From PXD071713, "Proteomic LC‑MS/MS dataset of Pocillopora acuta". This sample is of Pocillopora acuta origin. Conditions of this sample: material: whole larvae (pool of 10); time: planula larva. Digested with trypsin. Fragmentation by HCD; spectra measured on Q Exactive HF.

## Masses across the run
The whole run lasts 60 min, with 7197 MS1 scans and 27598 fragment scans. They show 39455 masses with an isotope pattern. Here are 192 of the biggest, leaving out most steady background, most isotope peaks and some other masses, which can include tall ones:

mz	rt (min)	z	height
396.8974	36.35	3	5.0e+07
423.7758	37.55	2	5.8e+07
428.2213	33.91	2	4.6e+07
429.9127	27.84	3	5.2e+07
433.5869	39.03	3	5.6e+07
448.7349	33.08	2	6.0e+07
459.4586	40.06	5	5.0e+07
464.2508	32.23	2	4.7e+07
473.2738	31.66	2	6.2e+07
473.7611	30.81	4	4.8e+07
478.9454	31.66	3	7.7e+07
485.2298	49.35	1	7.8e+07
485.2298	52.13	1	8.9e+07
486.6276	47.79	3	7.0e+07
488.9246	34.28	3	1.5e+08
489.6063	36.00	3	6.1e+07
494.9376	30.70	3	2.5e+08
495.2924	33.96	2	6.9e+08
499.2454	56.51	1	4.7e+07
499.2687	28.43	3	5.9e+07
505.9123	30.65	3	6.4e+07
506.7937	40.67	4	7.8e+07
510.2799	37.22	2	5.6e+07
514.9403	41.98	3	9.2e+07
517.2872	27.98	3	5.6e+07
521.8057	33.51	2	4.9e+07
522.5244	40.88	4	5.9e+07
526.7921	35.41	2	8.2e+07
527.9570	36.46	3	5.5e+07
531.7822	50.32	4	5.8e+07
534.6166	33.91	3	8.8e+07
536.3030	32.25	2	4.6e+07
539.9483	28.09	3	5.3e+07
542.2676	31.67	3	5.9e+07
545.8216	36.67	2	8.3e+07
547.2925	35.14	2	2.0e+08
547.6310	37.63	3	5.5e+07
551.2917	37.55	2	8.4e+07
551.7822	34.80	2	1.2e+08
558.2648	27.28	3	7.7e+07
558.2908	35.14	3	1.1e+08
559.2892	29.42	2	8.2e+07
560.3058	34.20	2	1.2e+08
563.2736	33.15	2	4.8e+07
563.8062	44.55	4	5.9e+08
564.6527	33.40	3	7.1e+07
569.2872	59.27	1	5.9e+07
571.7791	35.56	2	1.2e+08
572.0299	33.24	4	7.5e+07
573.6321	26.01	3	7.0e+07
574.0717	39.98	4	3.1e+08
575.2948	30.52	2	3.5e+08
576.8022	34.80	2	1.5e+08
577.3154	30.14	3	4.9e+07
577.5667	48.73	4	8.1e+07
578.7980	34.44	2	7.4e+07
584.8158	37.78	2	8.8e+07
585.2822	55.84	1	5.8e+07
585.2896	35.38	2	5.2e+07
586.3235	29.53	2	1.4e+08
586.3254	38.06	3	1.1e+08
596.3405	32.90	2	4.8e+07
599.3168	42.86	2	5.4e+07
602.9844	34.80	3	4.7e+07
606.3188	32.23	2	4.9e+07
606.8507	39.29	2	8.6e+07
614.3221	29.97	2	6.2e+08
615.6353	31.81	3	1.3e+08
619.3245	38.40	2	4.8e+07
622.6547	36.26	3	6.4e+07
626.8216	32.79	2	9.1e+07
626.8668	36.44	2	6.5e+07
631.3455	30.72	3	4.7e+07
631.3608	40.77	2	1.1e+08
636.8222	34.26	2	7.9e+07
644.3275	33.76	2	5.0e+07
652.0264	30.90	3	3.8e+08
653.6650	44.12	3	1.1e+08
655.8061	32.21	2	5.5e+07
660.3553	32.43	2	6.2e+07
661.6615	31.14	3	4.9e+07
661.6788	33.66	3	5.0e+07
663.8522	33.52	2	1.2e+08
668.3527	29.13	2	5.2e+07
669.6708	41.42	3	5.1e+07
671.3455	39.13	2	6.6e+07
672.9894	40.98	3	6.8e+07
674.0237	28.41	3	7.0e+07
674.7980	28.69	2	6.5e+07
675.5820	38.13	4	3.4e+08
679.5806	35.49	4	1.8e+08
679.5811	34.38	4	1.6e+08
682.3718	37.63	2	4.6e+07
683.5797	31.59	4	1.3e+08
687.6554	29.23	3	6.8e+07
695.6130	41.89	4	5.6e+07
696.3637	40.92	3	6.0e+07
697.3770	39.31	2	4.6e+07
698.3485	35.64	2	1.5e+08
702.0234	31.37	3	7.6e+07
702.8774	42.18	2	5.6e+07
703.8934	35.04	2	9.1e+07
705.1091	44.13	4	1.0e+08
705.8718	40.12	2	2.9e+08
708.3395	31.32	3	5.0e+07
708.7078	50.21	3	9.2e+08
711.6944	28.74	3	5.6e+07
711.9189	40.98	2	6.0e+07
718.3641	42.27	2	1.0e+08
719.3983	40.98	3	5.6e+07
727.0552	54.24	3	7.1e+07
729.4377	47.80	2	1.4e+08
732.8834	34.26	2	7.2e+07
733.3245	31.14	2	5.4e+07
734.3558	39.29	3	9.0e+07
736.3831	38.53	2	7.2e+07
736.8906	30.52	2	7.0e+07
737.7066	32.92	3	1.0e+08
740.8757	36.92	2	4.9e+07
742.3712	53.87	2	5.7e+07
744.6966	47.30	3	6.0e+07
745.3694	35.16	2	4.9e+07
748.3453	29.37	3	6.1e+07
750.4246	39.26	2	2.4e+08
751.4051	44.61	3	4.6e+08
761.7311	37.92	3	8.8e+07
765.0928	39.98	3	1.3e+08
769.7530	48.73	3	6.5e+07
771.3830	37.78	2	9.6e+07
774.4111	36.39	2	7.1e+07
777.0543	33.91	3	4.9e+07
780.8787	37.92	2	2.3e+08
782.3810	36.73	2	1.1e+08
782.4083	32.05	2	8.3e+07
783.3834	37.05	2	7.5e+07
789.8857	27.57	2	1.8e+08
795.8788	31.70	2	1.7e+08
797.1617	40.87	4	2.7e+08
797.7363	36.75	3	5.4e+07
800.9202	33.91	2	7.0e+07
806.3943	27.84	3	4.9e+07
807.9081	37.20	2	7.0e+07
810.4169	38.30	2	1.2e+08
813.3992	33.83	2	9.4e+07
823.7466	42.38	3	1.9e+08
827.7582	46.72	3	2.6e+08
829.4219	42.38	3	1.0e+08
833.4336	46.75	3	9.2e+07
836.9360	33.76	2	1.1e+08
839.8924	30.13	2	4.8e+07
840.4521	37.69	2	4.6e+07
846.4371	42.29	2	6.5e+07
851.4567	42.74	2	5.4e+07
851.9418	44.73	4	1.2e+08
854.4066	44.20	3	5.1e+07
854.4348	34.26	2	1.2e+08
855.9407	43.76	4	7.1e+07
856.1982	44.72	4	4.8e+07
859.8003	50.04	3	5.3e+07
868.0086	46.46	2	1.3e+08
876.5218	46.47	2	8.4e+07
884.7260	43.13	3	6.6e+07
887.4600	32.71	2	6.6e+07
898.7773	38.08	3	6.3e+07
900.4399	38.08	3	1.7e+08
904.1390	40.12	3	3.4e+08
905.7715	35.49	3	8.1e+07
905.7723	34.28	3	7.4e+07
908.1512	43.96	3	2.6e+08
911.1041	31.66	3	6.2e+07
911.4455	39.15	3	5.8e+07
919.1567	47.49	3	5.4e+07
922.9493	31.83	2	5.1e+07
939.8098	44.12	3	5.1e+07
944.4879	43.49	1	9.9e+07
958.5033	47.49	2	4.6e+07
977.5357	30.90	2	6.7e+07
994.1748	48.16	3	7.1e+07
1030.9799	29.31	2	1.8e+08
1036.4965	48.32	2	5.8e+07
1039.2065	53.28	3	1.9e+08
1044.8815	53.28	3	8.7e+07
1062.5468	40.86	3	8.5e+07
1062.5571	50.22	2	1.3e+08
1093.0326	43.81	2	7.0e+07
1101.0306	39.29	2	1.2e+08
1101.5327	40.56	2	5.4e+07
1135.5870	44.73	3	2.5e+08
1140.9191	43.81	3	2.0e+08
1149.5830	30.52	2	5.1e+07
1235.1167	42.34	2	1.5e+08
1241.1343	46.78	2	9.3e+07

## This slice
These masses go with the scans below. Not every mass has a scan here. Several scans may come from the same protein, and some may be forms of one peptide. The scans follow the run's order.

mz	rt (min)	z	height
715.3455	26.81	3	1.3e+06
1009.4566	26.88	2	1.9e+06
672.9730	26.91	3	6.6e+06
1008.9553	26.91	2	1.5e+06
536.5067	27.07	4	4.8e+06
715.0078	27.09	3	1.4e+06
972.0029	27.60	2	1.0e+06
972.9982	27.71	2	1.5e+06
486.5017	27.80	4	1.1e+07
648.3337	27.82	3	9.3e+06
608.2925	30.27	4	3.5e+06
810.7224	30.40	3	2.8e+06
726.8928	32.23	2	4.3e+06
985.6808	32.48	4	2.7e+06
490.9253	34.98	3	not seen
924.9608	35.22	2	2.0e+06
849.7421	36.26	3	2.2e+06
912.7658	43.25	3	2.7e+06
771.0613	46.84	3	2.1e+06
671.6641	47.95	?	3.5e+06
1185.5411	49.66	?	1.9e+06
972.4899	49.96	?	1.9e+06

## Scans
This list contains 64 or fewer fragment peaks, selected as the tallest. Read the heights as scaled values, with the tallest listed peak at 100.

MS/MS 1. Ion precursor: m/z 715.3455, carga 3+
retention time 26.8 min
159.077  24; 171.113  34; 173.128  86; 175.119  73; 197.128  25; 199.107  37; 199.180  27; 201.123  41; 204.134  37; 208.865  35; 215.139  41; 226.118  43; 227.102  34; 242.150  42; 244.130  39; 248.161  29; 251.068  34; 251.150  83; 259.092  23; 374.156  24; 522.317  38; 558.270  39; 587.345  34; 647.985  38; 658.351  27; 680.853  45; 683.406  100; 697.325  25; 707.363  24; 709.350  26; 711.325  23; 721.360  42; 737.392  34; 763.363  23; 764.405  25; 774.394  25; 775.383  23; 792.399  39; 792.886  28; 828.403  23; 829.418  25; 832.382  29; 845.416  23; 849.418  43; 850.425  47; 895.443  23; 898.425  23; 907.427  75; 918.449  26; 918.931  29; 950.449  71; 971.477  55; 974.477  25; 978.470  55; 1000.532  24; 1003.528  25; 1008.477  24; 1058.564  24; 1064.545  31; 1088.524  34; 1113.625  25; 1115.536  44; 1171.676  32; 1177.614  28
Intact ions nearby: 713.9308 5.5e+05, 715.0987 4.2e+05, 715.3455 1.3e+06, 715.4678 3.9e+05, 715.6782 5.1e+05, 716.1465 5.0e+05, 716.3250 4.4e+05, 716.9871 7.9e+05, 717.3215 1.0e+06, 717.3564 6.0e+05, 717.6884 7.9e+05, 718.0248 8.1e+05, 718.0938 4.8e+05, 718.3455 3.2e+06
Possible sequences:
1. KDPNSEELDHDVHFYIGK picked at isotope +1 25%
Ion assignments:
m/z 950.449: y16²⁺
m/z 226.118: b2-H2O
m/z 244.130: b2
m/z 204.134: y2
m/z 227.102: b2-NH3
m/z 832.382: b14²⁺
m/z 792.886: y13-NH3²⁺
m/z 764.405: y6

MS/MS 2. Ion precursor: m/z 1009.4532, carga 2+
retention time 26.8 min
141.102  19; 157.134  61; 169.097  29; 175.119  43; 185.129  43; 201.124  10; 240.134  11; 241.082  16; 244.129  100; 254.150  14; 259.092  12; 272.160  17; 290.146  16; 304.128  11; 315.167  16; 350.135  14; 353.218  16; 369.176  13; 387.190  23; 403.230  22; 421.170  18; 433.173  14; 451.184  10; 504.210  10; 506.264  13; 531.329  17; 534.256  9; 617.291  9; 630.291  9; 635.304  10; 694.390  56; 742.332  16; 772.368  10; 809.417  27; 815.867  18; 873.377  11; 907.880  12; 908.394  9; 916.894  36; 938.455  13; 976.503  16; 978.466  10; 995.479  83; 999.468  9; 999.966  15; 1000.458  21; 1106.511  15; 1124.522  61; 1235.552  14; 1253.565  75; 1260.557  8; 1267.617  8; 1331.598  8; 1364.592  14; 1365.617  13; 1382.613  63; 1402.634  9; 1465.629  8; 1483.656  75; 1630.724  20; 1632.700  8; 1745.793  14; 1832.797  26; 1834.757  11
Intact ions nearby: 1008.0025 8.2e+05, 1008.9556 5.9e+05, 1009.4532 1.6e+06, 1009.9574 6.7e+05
Possible sequences:
1. AISDFTEEEGEDYKLDR picked at isotope +1 99%
Ion assignments:
m/z 995.479: y8
m/z 1483.656: y12
m/z 1253.565: y10
m/z 1382.613: y11
m/z 1124.522: y9
m/z 157.134: a2
m/z 694.390: y5
m/z 185.129: b2
m/z 175.119: y1
m/z 916.894: y15²⁺
m/z 809.417: y6
m/z 1832.797: y15
m/z 387.190: b4
m/z 403.230: y3
m/z 1630.724: y13
m/z 815.867: y13²⁺
m/z 272.160: b3
m/z 531.329: y4
m/z 241.082: EE-H2O internal
m/z 742.332: y12²⁺
m/z 290.146: y2
m/z 1106.511: y9-H2O
m/z 1364.592: y11-H2O
m/z 254.150: b3-H2O
m/z 350.135: SDF internal
m/z 1235.552: y10-H2O
m/z 369.176: b4-H2O
m/z 938.455: y7
m/z 506.264: a5
m/z 259.092: EE internal
m/z 873.377: y14²⁺
m/z 635.304: b6
m/z 451.184: SDFT internal
m/z 201.124: IS internal
m/z 617.291: b6-H2O
m/z 534.256: b5

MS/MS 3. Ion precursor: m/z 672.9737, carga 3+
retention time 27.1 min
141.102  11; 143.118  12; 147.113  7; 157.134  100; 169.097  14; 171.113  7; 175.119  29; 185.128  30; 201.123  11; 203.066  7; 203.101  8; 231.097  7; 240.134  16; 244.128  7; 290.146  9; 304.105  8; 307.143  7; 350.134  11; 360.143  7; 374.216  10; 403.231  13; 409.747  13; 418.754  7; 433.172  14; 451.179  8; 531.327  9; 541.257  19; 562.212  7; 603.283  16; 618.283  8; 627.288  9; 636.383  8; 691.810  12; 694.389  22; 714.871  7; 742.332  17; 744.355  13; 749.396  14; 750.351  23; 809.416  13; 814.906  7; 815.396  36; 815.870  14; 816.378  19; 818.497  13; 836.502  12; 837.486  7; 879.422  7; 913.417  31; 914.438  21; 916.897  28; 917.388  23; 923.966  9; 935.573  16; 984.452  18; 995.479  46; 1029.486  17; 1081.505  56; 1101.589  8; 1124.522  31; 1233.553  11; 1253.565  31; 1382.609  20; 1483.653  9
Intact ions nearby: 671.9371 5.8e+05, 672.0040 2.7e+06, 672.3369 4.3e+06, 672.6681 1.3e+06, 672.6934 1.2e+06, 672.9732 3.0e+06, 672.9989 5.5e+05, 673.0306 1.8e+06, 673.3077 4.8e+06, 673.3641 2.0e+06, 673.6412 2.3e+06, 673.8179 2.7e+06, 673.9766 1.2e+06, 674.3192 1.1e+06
Possible sequences:
1. AISDFTEEEGEDYKLDR 99%
Ion assignments:
m/z 157.134: a2
m/z 995.479: y8
m/z 1253.565: y10
m/z 1124.522: y9
m/z 185.128: b2
m/z 175.119: y1
m/z 916.897: y15²⁺
m/z 694.389: y5
m/z 1382.609: y11
m/z 816.378: y13²⁺ iso1
m/z 742.332: y12²⁺
m/z 815.870: y13²⁺
m/z 403.231: y3
m/z 809.416: y6
m/z 691.810: y11²⁺
m/z 201.123: IS internal
m/z 350.134: SDF internal
m/z 1483.653: y12
m/z 627.288: y10²⁺
m/z 290.146: y2
m/z 531.327: y4
m/z 618.283: y10-H2O²⁺
m/z 203.101: TE-CO internal
m/z 360.143: TEE internal
m/z 203.066: SD internal
m/z 231.097: TE internal

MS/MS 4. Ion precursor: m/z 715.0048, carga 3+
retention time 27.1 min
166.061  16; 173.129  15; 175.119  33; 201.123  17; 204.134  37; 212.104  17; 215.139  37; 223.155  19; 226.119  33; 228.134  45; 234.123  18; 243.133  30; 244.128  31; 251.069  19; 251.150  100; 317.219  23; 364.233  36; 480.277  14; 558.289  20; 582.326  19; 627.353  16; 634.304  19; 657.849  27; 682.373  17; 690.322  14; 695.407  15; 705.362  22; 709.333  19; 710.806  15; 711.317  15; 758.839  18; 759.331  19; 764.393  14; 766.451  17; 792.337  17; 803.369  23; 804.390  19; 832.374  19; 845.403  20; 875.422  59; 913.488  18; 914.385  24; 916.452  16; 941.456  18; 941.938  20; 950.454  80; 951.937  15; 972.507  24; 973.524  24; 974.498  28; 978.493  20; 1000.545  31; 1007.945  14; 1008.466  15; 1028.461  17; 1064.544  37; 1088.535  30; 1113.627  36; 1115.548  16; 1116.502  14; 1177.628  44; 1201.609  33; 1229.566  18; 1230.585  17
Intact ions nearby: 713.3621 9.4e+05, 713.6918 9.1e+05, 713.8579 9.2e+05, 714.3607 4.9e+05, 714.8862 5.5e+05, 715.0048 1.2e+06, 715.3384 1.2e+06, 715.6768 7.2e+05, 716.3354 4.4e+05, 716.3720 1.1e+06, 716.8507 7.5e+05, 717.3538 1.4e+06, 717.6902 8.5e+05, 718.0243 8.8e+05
Possible sequences:
1. KDPNSEELDHDVHFYIGK 99%
Ion assignments:
m/z 950.454: y16²⁺
m/z 204.134: y2
m/z 226.119: b2-H2O
m/z 244.128: b2
m/z 317.219: y3
m/z 978.493: y8
m/z 558.289: y9²⁺
m/z 941.938: y16-NH3²⁺
m/z 832.374: b14²⁺
m/z 709.333: prec-NH3³⁺
m/z 941.456: y16-H2O²⁺
m/z 758.839: b13²⁺
m/z 1028.461: b9
m/z 1230.585: y10
m/z 1115.548: y9
m/z 627.353: y5
m/z 480.277: y4
m/z 1007.945: y17²⁺

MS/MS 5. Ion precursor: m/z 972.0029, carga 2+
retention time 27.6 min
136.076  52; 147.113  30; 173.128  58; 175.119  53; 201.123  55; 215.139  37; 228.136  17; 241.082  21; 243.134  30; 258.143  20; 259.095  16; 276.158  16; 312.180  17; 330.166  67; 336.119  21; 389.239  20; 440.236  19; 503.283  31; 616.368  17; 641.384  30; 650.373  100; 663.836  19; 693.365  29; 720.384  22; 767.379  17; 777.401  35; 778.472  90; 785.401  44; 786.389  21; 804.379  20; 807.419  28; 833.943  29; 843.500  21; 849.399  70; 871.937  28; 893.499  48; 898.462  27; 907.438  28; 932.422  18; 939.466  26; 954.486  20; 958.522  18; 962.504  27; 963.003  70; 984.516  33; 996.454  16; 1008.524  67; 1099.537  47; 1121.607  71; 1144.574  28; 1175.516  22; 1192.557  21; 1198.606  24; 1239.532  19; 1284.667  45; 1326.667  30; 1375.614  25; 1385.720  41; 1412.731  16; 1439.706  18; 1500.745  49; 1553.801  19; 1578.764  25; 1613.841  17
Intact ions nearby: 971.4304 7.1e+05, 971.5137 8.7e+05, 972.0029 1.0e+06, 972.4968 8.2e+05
Possible sequences:
1. TVELDTYLDDKPIQHR 90%
Ion assignments:
m/z 650.373: y5
m/z 778.472: y6
m/z 1121.607: y9
m/z 1008.524: y8
m/z 330.166: b3
m/z 173.128: a2
m/z 201.123: b2
m/z 175.119: y1
m/z 136.076: immonium Y
m/z 1500.745: y12
m/z 893.499: y7
m/z 1284.667: y10
m/z 1385.720: y11
m/z 215.139: EL-CO internal
m/z 243.134: EL internal
m/z 693.365: y11²⁺
m/z 871.937: y14²⁺
m/z 807.419: y13²⁺
m/z 804.379: b7-H2O
m/z 440.236: y3
m/z 312.180: y2
m/z 1613.841: y13

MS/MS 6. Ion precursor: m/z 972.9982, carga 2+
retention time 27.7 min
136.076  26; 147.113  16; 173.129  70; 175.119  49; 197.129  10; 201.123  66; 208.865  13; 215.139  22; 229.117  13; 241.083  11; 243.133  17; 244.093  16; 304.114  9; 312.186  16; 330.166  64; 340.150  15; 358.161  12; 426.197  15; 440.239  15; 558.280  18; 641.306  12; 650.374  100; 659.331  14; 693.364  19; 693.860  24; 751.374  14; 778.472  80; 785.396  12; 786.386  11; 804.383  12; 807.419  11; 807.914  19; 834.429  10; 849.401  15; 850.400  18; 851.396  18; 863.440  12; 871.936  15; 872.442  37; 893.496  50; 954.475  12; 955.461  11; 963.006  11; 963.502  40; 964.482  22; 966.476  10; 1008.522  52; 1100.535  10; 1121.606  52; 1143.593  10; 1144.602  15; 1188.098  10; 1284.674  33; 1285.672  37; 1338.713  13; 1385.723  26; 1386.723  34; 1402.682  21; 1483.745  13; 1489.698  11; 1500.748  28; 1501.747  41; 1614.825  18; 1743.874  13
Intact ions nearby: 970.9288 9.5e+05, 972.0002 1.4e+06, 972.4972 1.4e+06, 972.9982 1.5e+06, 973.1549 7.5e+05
Possible sequences:
1. TVELDTYLDDKPIQHR picked at isotope +2 99%
Ion assignments:
m/z 650.374: y5
m/z 778.472: y6
m/z 173.129: a2
m/z 201.123: b2
m/z 330.166: b3
m/z 1008.522: y8
m/z 1121.606: y9
m/z 893.496: y7
m/z 175.119: y1
m/z 1501.747: y12 iso1
m/z 1285.672: y10 iso1
m/z 872.442: y14²⁺ iso1
m/z 1386.723: y11 iso1
m/z 1284.674: y10
m/z 1500.748: y12
m/z 1385.723: y11
m/z 136.076: immonium Y
m/z 693.860: y11²⁺ iso1
m/z 215.139: EL-CO internal
m/z 693.364: y11²⁺
m/z 807.914: y13²⁺ iso1
m/z 558.280: b5
m/z 243.133: EL internal
m/z 340.150: ELD-H2O internal
m/z 871.936: y14²⁺
m/z 440.239: y3
m/z 659.331: b6
m/z 229.117: VE internal
m/z 358.161: ELD internal
m/z 804.383: b7-H2O
m/z 807.419: y13²⁺

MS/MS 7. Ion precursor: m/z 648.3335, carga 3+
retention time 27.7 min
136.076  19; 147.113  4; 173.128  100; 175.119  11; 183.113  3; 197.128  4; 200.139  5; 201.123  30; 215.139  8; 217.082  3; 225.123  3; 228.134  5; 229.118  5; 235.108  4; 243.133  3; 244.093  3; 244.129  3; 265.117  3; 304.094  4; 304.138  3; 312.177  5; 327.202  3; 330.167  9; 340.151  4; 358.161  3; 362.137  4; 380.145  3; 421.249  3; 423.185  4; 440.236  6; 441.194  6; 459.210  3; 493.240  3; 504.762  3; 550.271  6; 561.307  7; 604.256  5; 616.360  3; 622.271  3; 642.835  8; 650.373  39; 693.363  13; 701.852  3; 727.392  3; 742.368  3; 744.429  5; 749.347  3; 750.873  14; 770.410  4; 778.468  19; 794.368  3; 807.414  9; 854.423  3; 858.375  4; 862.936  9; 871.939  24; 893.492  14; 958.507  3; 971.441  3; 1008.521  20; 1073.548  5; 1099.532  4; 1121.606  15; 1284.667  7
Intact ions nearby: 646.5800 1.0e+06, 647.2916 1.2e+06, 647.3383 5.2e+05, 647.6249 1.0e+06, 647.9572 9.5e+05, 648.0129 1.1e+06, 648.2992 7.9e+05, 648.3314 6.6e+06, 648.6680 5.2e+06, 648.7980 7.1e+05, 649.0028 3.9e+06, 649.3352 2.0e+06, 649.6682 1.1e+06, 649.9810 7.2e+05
Same neutral mass as scan 5, at another charge and at about the same time. The peaks in common include that scan's y6, y7, y8, y9, y10, y11²⁺, y13²⁺ and y14²⁺.
Possible sequences:
1. TVELDTYLDDKPIQHR 99%
Ion assignments:
m/z 173.128: a2
m/z 650.373: y5
m/z 201.123: b2
m/z 871.939: y14²⁺
m/z 1008.521: y8
m/z 778.468: y6
m/z 136.076: immonium Y
m/z 1121.606: y9
m/z 750.873: y12²⁺
m/z 893.492: y7
m/z 693.363: y11²⁺
m/z 175.119: y1
m/z 807.414: y13²⁺
m/z 862.936: y14-H2O²⁺
m/z 330.167: b3
m/z 215.139: EL-CO internal
m/z 642.835: y10²⁺
m/z 561.307: y9²⁺
m/z 1284.667: y10
m/z 440.236: y3
m/z 229.118: VE internal
m/z 312.177: y2
m/z 340.151: ELD-H2O internal
m/z 265.117: TY internal
m/z 225.123: EL-H2O internal
m/z 183.113: b2-H2O
m/z 243.133: EL internal
m/z 380.145: DTY internal
m/z 742.368: y12-NH3²⁺
m/z 217.082: DT internal
m/z 459.210: ELDT internal
m/z 504.762: y8²⁺
m/z 244.129: DK internal
m/z 358.161: ELD internal

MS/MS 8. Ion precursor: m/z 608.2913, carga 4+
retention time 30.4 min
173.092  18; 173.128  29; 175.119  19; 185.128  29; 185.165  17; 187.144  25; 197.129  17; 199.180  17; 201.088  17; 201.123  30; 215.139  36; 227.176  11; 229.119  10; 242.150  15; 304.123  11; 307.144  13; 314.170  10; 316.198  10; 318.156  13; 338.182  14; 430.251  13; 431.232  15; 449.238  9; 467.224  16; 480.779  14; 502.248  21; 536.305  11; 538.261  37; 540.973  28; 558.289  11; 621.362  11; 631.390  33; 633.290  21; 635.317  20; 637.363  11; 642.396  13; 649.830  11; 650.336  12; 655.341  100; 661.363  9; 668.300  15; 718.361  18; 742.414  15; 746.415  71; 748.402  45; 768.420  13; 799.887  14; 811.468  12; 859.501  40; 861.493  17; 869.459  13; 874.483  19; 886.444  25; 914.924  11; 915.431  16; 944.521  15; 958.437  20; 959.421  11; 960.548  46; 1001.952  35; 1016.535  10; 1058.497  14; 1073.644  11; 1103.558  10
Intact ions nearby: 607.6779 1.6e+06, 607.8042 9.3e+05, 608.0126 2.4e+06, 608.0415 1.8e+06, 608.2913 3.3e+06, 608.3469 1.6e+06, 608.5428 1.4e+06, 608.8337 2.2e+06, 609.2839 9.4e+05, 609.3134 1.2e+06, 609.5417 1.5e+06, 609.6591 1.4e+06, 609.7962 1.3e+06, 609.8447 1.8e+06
Possible sequences:
1. LAELSSDDYHLDRPLYYAC[Carbamidomethyl]K picked at isotope +1 99%
Ion assignments:
m/z 538.261: b14³⁺
m/z 1001.952: y16²⁺
m/z 185.128: b2
m/z 958.437: y15²⁺
m/z 718.361: y11²⁺
m/z 915.431: y14²⁺ iso1
m/z 668.300: y16³⁺
m/z 799.887: y12²⁺
m/z 1058.497: y17²⁺
m/z 307.144: y2
m/z 650.336: y10²⁺ iso1
m/z 914.924: y14²⁺
m/z 649.830: y10²⁺
m/z 314.170: b3

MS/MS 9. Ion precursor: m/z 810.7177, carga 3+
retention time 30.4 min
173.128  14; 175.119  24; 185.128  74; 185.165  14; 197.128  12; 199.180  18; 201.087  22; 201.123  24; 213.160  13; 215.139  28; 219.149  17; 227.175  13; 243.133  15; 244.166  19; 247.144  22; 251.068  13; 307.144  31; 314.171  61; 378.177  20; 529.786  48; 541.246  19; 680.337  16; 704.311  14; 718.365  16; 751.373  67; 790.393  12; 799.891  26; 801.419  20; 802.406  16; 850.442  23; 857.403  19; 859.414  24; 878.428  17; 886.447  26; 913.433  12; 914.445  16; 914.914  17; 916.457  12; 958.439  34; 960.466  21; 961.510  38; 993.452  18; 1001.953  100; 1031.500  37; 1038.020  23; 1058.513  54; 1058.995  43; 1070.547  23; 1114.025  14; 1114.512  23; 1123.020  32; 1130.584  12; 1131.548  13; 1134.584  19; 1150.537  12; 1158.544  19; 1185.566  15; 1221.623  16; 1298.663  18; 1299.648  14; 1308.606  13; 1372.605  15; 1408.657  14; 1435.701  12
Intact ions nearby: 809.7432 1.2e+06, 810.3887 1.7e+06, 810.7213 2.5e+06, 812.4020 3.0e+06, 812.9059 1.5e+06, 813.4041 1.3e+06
Possible sequences:
1. LAELSSDDYHLDRPLYYAC[Carbamidomethyl]K picked at isotope +1 99%
Ion assignments:
m/z 1001.953: y16²⁺
m/z 185.128: b2
m/z 314.171: b3
m/z 1058.513: y17²⁺
m/z 958.439: y15²⁺
m/z 1123.020: y18²⁺
m/z 307.144: y2
m/z 215.139: EL-CO internal
m/z 799.891: y12²⁺
m/z 201.123: LS internal
m/z 1114.512: y18-NH3²⁺
m/z 1070.547: y8
m/z 201.087: AE internal
m/z 378.177: y3
m/z 1158.544: y19²⁺
m/z 857.403: y13²⁺
m/z 541.246: y4
m/z 993.452: y16-NH3²⁺
m/z 1298.663: y10
m/z 914.914: y14²⁺
m/z 718.365: y11²⁺
m/z 914.445: y7
m/z 243.133: EL internal
m/z 1185.566: y9
m/z 704.311: y5
m/z 173.128: LS-CO internal
m/z 1114.025: y18-H2O²⁺
m/z 1435.701: y11

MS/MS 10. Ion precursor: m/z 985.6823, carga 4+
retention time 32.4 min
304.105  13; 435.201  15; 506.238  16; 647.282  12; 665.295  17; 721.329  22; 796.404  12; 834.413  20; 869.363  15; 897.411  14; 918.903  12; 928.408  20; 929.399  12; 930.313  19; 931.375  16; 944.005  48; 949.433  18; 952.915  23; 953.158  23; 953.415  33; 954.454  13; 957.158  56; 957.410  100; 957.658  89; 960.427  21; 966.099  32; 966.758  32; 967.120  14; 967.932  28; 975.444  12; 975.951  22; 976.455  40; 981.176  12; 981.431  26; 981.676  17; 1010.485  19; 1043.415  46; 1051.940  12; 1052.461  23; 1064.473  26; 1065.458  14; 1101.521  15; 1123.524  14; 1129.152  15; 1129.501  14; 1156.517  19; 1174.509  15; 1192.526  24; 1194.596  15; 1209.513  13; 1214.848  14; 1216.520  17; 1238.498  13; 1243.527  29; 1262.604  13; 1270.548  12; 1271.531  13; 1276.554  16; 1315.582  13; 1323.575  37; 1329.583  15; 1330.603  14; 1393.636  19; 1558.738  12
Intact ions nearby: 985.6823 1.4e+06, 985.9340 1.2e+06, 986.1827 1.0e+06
Possible sequences:
1. IPSEQEDEDIHSQNDVLEC[Carbamidomethyl]LEEHQDDLSQAC[Carbamidomethyl]QK picked at isotope +1 99%
Ion assignments:
m/z 957.410: y32⁴⁺ iso1
m/z 957.658: y32⁴⁺ iso2
m/z 957.158: y32⁴⁺
m/z 1043.415: b9
m/z 976.455: b17²⁺ iso2
m/z 1323.575: y22²⁺
m/z 966.099: y24³⁺
m/z 1243.527: y31³⁺
m/z 1064.473: y9
m/z 981.431: prec-NH3⁴⁺ iso1
m/z 1192.526: y10
m/z 721.329: y6
m/z 975.951: b17²⁺ iso1
m/z 834.413: y7
m/z 949.433: y8
m/z 981.676: prec-NH3⁴⁺ iso2
m/z 665.295: y11²⁺
m/z 506.238: y4
m/z 1329.583: y11
m/z 435.201: y3
m/z 869.363: b15²⁺
m/z 1174.509: y10-H2O
m/z 1271.531: y21-NH3²⁺
m/z 975.444: b17²⁺
m/z 647.282: b11²⁺
m/z 981.176: prec-NH3⁴⁺
m/z 918.903: b16²⁺

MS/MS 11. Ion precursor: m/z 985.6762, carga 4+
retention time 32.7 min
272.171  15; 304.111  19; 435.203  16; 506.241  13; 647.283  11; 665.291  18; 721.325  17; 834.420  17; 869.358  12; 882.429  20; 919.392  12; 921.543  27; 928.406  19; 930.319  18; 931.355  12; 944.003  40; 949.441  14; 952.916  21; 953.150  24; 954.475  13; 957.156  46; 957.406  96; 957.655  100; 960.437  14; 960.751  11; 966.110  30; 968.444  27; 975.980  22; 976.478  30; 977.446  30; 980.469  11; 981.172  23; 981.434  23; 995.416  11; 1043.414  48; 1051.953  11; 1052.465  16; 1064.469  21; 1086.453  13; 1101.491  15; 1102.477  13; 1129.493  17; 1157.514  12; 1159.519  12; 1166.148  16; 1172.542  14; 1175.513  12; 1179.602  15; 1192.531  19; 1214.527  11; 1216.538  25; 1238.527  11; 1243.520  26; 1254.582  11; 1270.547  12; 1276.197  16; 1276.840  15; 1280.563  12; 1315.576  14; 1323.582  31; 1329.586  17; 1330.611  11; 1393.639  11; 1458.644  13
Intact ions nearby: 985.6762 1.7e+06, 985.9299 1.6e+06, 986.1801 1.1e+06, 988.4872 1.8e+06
Possible sequences:
1. IPSEQEDEDIHSQNDVLEC[Carbamidomethyl]LEEHQDDLSQAC[Carbamidomethyl]QK picked at isotope +1 60%
2. IPSEQEDEDIHSQN[Deamidated]DVLEC[Carbamidomethyl]LEEHQDDLSQAC[Carbamidomethyl]QK 20%
3. IPSEQEDEDIHSQ[Deamidated]NDVLEC[Carbamidomethyl]LEEHQDDLSQAC[Carbamidomethyl]QK 5%
Ion assignments, assuming the first:
m/z 957.655: y32⁴⁺ iso2
m/z 957.406: y32⁴⁺ iso1
m/z 1043.414: b9
m/z 957.156: y32⁴⁺
m/z 1323.582: y22²⁺
m/z 966.110: y24³⁺
m/z 1243.520: y31³⁺
m/z 981.172: prec-NH3⁴⁺
m/z 1064.469: y9
m/z 1192.531: y10
m/z 928.406: b8
m/z 665.291: y11²⁺
m/z 834.420: y7
m/z 1329.586: y11
m/z 721.325: y6
m/z 435.203: y3
m/z 1101.491: y18²⁺
m/z 949.441: y8
m/z 506.241: y4
m/z 1102.477: b28³⁺
m/z 1458.644: y12
m/z 1175.513: y10-NH3
m/z 869.358: b15²⁺
m/z 995.416: y16²⁺
m/z 647.283: b11²⁺
m/z 1214.527: y30³⁺
m/z 1051.953: y17²⁺

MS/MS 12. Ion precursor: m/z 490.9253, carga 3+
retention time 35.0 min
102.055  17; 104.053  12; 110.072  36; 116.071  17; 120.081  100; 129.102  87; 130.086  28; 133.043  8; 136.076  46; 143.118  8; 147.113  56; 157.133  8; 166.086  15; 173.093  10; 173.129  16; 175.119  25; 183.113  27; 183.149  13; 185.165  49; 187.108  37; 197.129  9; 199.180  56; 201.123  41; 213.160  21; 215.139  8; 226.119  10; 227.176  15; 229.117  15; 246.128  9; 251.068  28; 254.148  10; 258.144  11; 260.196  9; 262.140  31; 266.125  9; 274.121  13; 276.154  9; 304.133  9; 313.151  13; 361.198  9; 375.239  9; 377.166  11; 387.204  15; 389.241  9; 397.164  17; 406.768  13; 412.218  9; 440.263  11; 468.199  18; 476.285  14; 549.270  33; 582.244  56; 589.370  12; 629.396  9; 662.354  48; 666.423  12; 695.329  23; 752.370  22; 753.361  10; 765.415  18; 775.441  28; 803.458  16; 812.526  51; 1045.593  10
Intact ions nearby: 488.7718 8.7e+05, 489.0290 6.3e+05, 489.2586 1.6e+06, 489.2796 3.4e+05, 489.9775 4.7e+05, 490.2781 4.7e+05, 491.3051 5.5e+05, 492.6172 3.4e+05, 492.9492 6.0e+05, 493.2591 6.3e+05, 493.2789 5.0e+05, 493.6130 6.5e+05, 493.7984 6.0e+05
Possible sequences:
1. HGAMANILIC[Carbamidomethyl]LEK picked at isotope +1 99%
Ion assignments:
m/z 129.102: y1-H2O
m/z 582.244: b6
m/z 147.113: y1
m/z 662.354: y5
m/z 110.072: immonium H
m/z 549.270: y4
m/z 130.086: y1-NH3
m/z 775.441: y6
m/z 695.329: b7
m/z 468.199: b5
m/z 102.055: immonium E
m/z 397.164: b4
m/z 387.204: LIC[Carbamidomethyl] internal
m/z 274.121: AMA internal
m/z 104.053: immonium M
m/z 258.144: y2-H2O
m/z 276.154: y2
m/z 266.125: b3
m/z 389.241: y3
m/z 133.043: immonium C(cam)

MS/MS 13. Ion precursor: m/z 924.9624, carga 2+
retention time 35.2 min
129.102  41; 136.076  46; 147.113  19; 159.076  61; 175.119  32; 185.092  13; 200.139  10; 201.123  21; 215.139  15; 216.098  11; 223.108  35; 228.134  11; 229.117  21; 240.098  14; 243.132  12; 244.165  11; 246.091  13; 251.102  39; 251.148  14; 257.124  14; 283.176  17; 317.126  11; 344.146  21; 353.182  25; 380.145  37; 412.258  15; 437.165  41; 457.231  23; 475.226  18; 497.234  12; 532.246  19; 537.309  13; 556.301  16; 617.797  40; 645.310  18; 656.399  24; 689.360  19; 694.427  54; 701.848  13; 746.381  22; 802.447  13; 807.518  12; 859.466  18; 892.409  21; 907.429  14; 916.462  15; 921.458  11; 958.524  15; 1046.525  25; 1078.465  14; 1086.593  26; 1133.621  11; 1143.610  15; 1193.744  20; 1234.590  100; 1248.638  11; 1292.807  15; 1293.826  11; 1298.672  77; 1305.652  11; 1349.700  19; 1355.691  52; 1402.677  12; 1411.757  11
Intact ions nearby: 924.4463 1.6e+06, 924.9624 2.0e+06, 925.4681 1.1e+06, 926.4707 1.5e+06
Possible sequences:
1. [Gln->pyro-Glu]-QQLM[Oxidation]TDYSLNPEIVAK 90%
Ion assignments:
m/z 136.076: immonium Y
m/z 129.102: y1-H2O
m/z 353.182: b3
m/z 656.399: y6
m/z 201.123: y2-NH3
m/z 147.113: y1
m/z 1349.700: y12
m/z 240.098: b2
m/z 1133.621: y10
m/z 1248.638: y11
m/z 200.139: y2-H2O

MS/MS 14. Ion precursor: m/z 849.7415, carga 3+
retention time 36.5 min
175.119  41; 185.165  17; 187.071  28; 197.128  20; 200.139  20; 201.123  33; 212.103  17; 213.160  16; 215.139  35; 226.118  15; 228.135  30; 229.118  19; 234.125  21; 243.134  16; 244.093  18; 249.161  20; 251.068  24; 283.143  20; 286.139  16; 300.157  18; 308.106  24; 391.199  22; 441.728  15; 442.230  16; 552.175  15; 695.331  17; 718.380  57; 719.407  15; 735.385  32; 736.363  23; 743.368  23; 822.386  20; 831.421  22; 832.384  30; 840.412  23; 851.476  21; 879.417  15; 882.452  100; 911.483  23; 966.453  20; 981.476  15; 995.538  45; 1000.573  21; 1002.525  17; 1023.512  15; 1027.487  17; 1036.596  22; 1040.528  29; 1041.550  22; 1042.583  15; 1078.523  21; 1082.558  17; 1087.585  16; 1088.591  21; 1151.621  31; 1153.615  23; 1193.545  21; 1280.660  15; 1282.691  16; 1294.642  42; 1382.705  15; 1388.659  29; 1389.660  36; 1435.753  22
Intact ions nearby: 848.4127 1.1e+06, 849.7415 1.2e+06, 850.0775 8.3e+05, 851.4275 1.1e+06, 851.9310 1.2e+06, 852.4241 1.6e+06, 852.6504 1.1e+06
Possible sequences:
1. FC[Carbamidomethyl]EDIVTQGNTEGVLPC[Carbamidomethyl]LVEHK picked at isotope +2 85%
Ion assignments:
m/z 882.452: y7
m/z 995.538: y8
m/z 1151.621: y10
m/z 308.106: b2
m/z 442.230: y7²⁺ iso1
m/z 441.728: y7²⁺
m/z 1280.660: y11
m/z 552.175: b4

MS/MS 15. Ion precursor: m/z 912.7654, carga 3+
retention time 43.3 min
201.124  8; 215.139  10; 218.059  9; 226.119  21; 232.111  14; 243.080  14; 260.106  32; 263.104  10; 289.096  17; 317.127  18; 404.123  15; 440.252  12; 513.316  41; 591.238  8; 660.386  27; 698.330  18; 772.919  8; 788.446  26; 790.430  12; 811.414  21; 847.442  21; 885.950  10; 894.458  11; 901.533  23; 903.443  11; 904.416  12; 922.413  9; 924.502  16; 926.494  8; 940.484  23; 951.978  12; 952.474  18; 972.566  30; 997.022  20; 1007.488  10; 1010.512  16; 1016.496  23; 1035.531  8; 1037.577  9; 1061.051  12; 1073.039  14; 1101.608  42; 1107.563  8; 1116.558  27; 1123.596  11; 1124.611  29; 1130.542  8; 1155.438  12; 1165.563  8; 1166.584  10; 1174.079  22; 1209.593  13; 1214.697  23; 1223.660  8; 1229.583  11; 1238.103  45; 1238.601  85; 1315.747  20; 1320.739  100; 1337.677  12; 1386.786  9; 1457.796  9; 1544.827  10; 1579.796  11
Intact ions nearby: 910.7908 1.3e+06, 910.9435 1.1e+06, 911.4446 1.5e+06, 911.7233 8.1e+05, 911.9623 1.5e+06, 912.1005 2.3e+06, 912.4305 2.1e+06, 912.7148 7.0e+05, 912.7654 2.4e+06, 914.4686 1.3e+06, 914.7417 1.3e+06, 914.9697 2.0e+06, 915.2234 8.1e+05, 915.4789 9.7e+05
Possible sequences:
1. VC[Carbamidomethyl]GADSLEDQDSHPVSLILSC[Carbamidomethyl]LYR picked at isotope +2 99%
Ion assignments:
m/z 1320.739: y11
m/z 1238.601: y22²⁺ iso1
m/z 1238.103: y22²⁺
m/z 260.106: b2
m/z 1124.611: y9
m/z 1116.558: y19²⁺
m/z 1016.496: y17²⁺
m/z 1174.079: y20²⁺
m/z 811.414: y6
m/z 317.127: b3
m/z 698.330: y5
m/z 952.474: y16²⁺ iso1
m/z 289.096: C[Carbamidomethyl]GA internal
m/z 924.502: y7
m/z 404.123: C[Carbamidomethyl]GAD internal
m/z 1073.039: y18²⁺
m/z 232.111: a2
m/z 1209.593: y21²⁺
m/z 951.978: y16²⁺
m/z 1229.583: y22-NH3²⁺
m/z 894.458: y15²⁺
m/z 885.950: y15-NH3²⁺
m/z 1544.827: y13
m/z 1007.488: y17-H2O²⁺
m/z 218.059: C[Carbamidomethyl]G internal
m/z 1037.577: y8
m/z 1457.796: y12
m/z 1223.660: y10
m/z 1165.563: y20-NH3²⁺
m/z 201.124: SL internal
m/z 1107.563: y19-H2O²⁺
m/z 772.919: y13²⁺

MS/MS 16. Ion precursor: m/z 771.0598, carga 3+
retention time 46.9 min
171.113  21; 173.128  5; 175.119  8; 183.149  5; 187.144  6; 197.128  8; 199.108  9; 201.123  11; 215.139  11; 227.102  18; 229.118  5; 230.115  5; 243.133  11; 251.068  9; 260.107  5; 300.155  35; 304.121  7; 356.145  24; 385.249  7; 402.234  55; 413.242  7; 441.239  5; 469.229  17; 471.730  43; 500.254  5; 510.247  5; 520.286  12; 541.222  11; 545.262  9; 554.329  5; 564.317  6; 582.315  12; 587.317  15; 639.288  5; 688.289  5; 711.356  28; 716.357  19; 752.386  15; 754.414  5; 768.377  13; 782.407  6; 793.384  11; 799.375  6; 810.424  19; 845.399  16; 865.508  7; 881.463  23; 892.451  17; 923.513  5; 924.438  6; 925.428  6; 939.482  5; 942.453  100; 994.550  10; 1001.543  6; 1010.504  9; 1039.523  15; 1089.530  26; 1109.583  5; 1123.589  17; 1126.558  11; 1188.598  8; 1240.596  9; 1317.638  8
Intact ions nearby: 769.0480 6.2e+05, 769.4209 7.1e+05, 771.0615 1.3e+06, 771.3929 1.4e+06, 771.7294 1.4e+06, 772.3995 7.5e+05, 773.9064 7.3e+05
Possible sequences:
1. VAEIPEELLEVFPEEGQPGTK 99%
Ion assignments:
m/z 942.453: y9
m/z 402.234: y4
m/z 471.730: y9²⁺
m/z 300.155: b3
m/z 711.356: PEELLE internal
m/z 1089.530: y10
m/z 356.145: PEE internal
m/z 881.463: b8
m/z 171.113: b2
m/z 716.357: y7
m/z 227.102: PE internal
m/z 469.229: EIPE internal
m/z 892.451: y16-H2O²⁺
m/z 1123.589: b10
m/z 845.399: y8
m/z 587.317: y6
m/z 768.377: b7
m/z 582.315: PEELL internal
m/z 541.222: PEEGQ internal
m/z 243.133: EI internal
m/z 215.139: EI-CO internal
m/z 201.123: EV-CO internal
m/z 994.550: b9
m/z 199.108: PE-CO internal
m/z 545.262: y10²⁺
m/z 1188.598: y11
m/z 1317.638: y12
m/z 413.242: b4
m/z 925.428: y9-NH3
m/z 924.438: y9-H2O
m/z 229.118: EV internal

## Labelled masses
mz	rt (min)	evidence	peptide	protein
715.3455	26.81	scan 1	KDPNSEELDHDVHFYIGK picked at isotope +1 (only a guess)	Gelsolin-like domain-containing protein (A0A3M6U857), if the peptide is right
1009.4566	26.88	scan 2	AISDFTEEEGEDYKLDR picked at isotope +1	Golgi apparatus protein 1 (A0AAU9W1I3)
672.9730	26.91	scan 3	AISDFTEEEGEDYKLDR	Golgi apparatus protein 1 (A0AAU9W1I3)
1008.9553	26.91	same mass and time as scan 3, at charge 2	AISDFTEEEGEDYKLDR	Golgi apparatus protein 1 (A0AAU9W1I3)
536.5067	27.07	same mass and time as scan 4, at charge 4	KDPNSEELDHDVHFYIGK	Gelsolin-like domain-containing protein (A0A3M6U857)
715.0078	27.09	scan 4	KDPNSEELDHDVHFYIGK	Gelsolin-like domain-containing protein (A0A3M6U857)
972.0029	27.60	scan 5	TVELDTYLDDKPIQHR	Gelsolin-like domain-containing protein (A0A3M6U857)
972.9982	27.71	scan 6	TVELDTYLDDKPIQHR picked at isotope +2	Gelsolin-like domain-containing protein (A0A3M6U857)
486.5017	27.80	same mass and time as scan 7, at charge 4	TVELDTYLDDKPIQHR	Gelsolin-like domain-containing protein (A0A3M6U857)
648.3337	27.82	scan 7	TVELDTYLDDKPIQHR	Gelsolin-like domain-containing protein (A0A3M6U857)
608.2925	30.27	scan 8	LAELSSDDYHLDRPLYYAC[Carbamidomethyl]K picked at isotope +1	Golgi apparatus protein 1 (A0AAU9W1I3)
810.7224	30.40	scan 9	LAELSSDDYHLDRPLYYAC[Carbamidomethyl]K picked at isotope +1	Golgi apparatus protein 1 (A0AAU9W1I3)
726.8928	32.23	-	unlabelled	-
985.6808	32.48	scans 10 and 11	IPSEQEDEDIHSQNDVLEC[Carbamidomethyl]LEEHQDDLSQAC[Carbamidomethyl]QK picked at isotope +1	Golgi apparatus protein 1 (A0AAU9W1I3)
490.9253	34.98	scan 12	HGAMANILIC[Carbamidomethyl]LEK picked at isotope +1	Golgi apparatus protein 1 (A0AAU9W1I3)
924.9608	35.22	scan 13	[Gln->pyro-Glu]-QQLM[Oxidation]TDYSLNPEIVAK	Golgi apparatus protein 1 (A0AAU9W1I3)
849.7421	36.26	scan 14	FC[Carbamidomethyl]EDIVTQGNTEGVLPC[Carbamidomethyl]LVEHK picked at isotope +2	Golgi apparatus protein 1 (A0AAU9W1I3)
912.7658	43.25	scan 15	VC[Carbamidomethyl]GADSLEDQDSHPVSLILSC[Carbamidomethyl]LYR picked at isotope +2	Golgi apparatus protein 1 (A0AAU9W1I3)
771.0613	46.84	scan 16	VAEIPEELLEVFPEEGQPGTK	Gelsolin-like domain-containing protein (A0A3M6U857)
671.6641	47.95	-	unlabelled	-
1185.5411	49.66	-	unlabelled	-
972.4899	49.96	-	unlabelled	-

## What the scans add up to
- Scans 2, 3, 8, 9, 10, 11, 12, 13, 14 and 15: 7 peptides of Golgi apparatus protein 1 (PMEA_00029127, A0AAU9W1I3, Pocillopora meandrina). These scans cover residues 160-192, 197-216, 295-307, 328-343, 481-504, 578-594 and 607-628 of its 1075 residues.
- Scans 4, 5, 6, 7 and 16: 3 peptides of Gelsolin-like domain-containing protein (pdam_00008585, A0A3M6U857, Pocillopora damicornis). These scans cover residues 79-96, 110-125 and 241-261 of its 350 residues. Scan 1 may belong here too.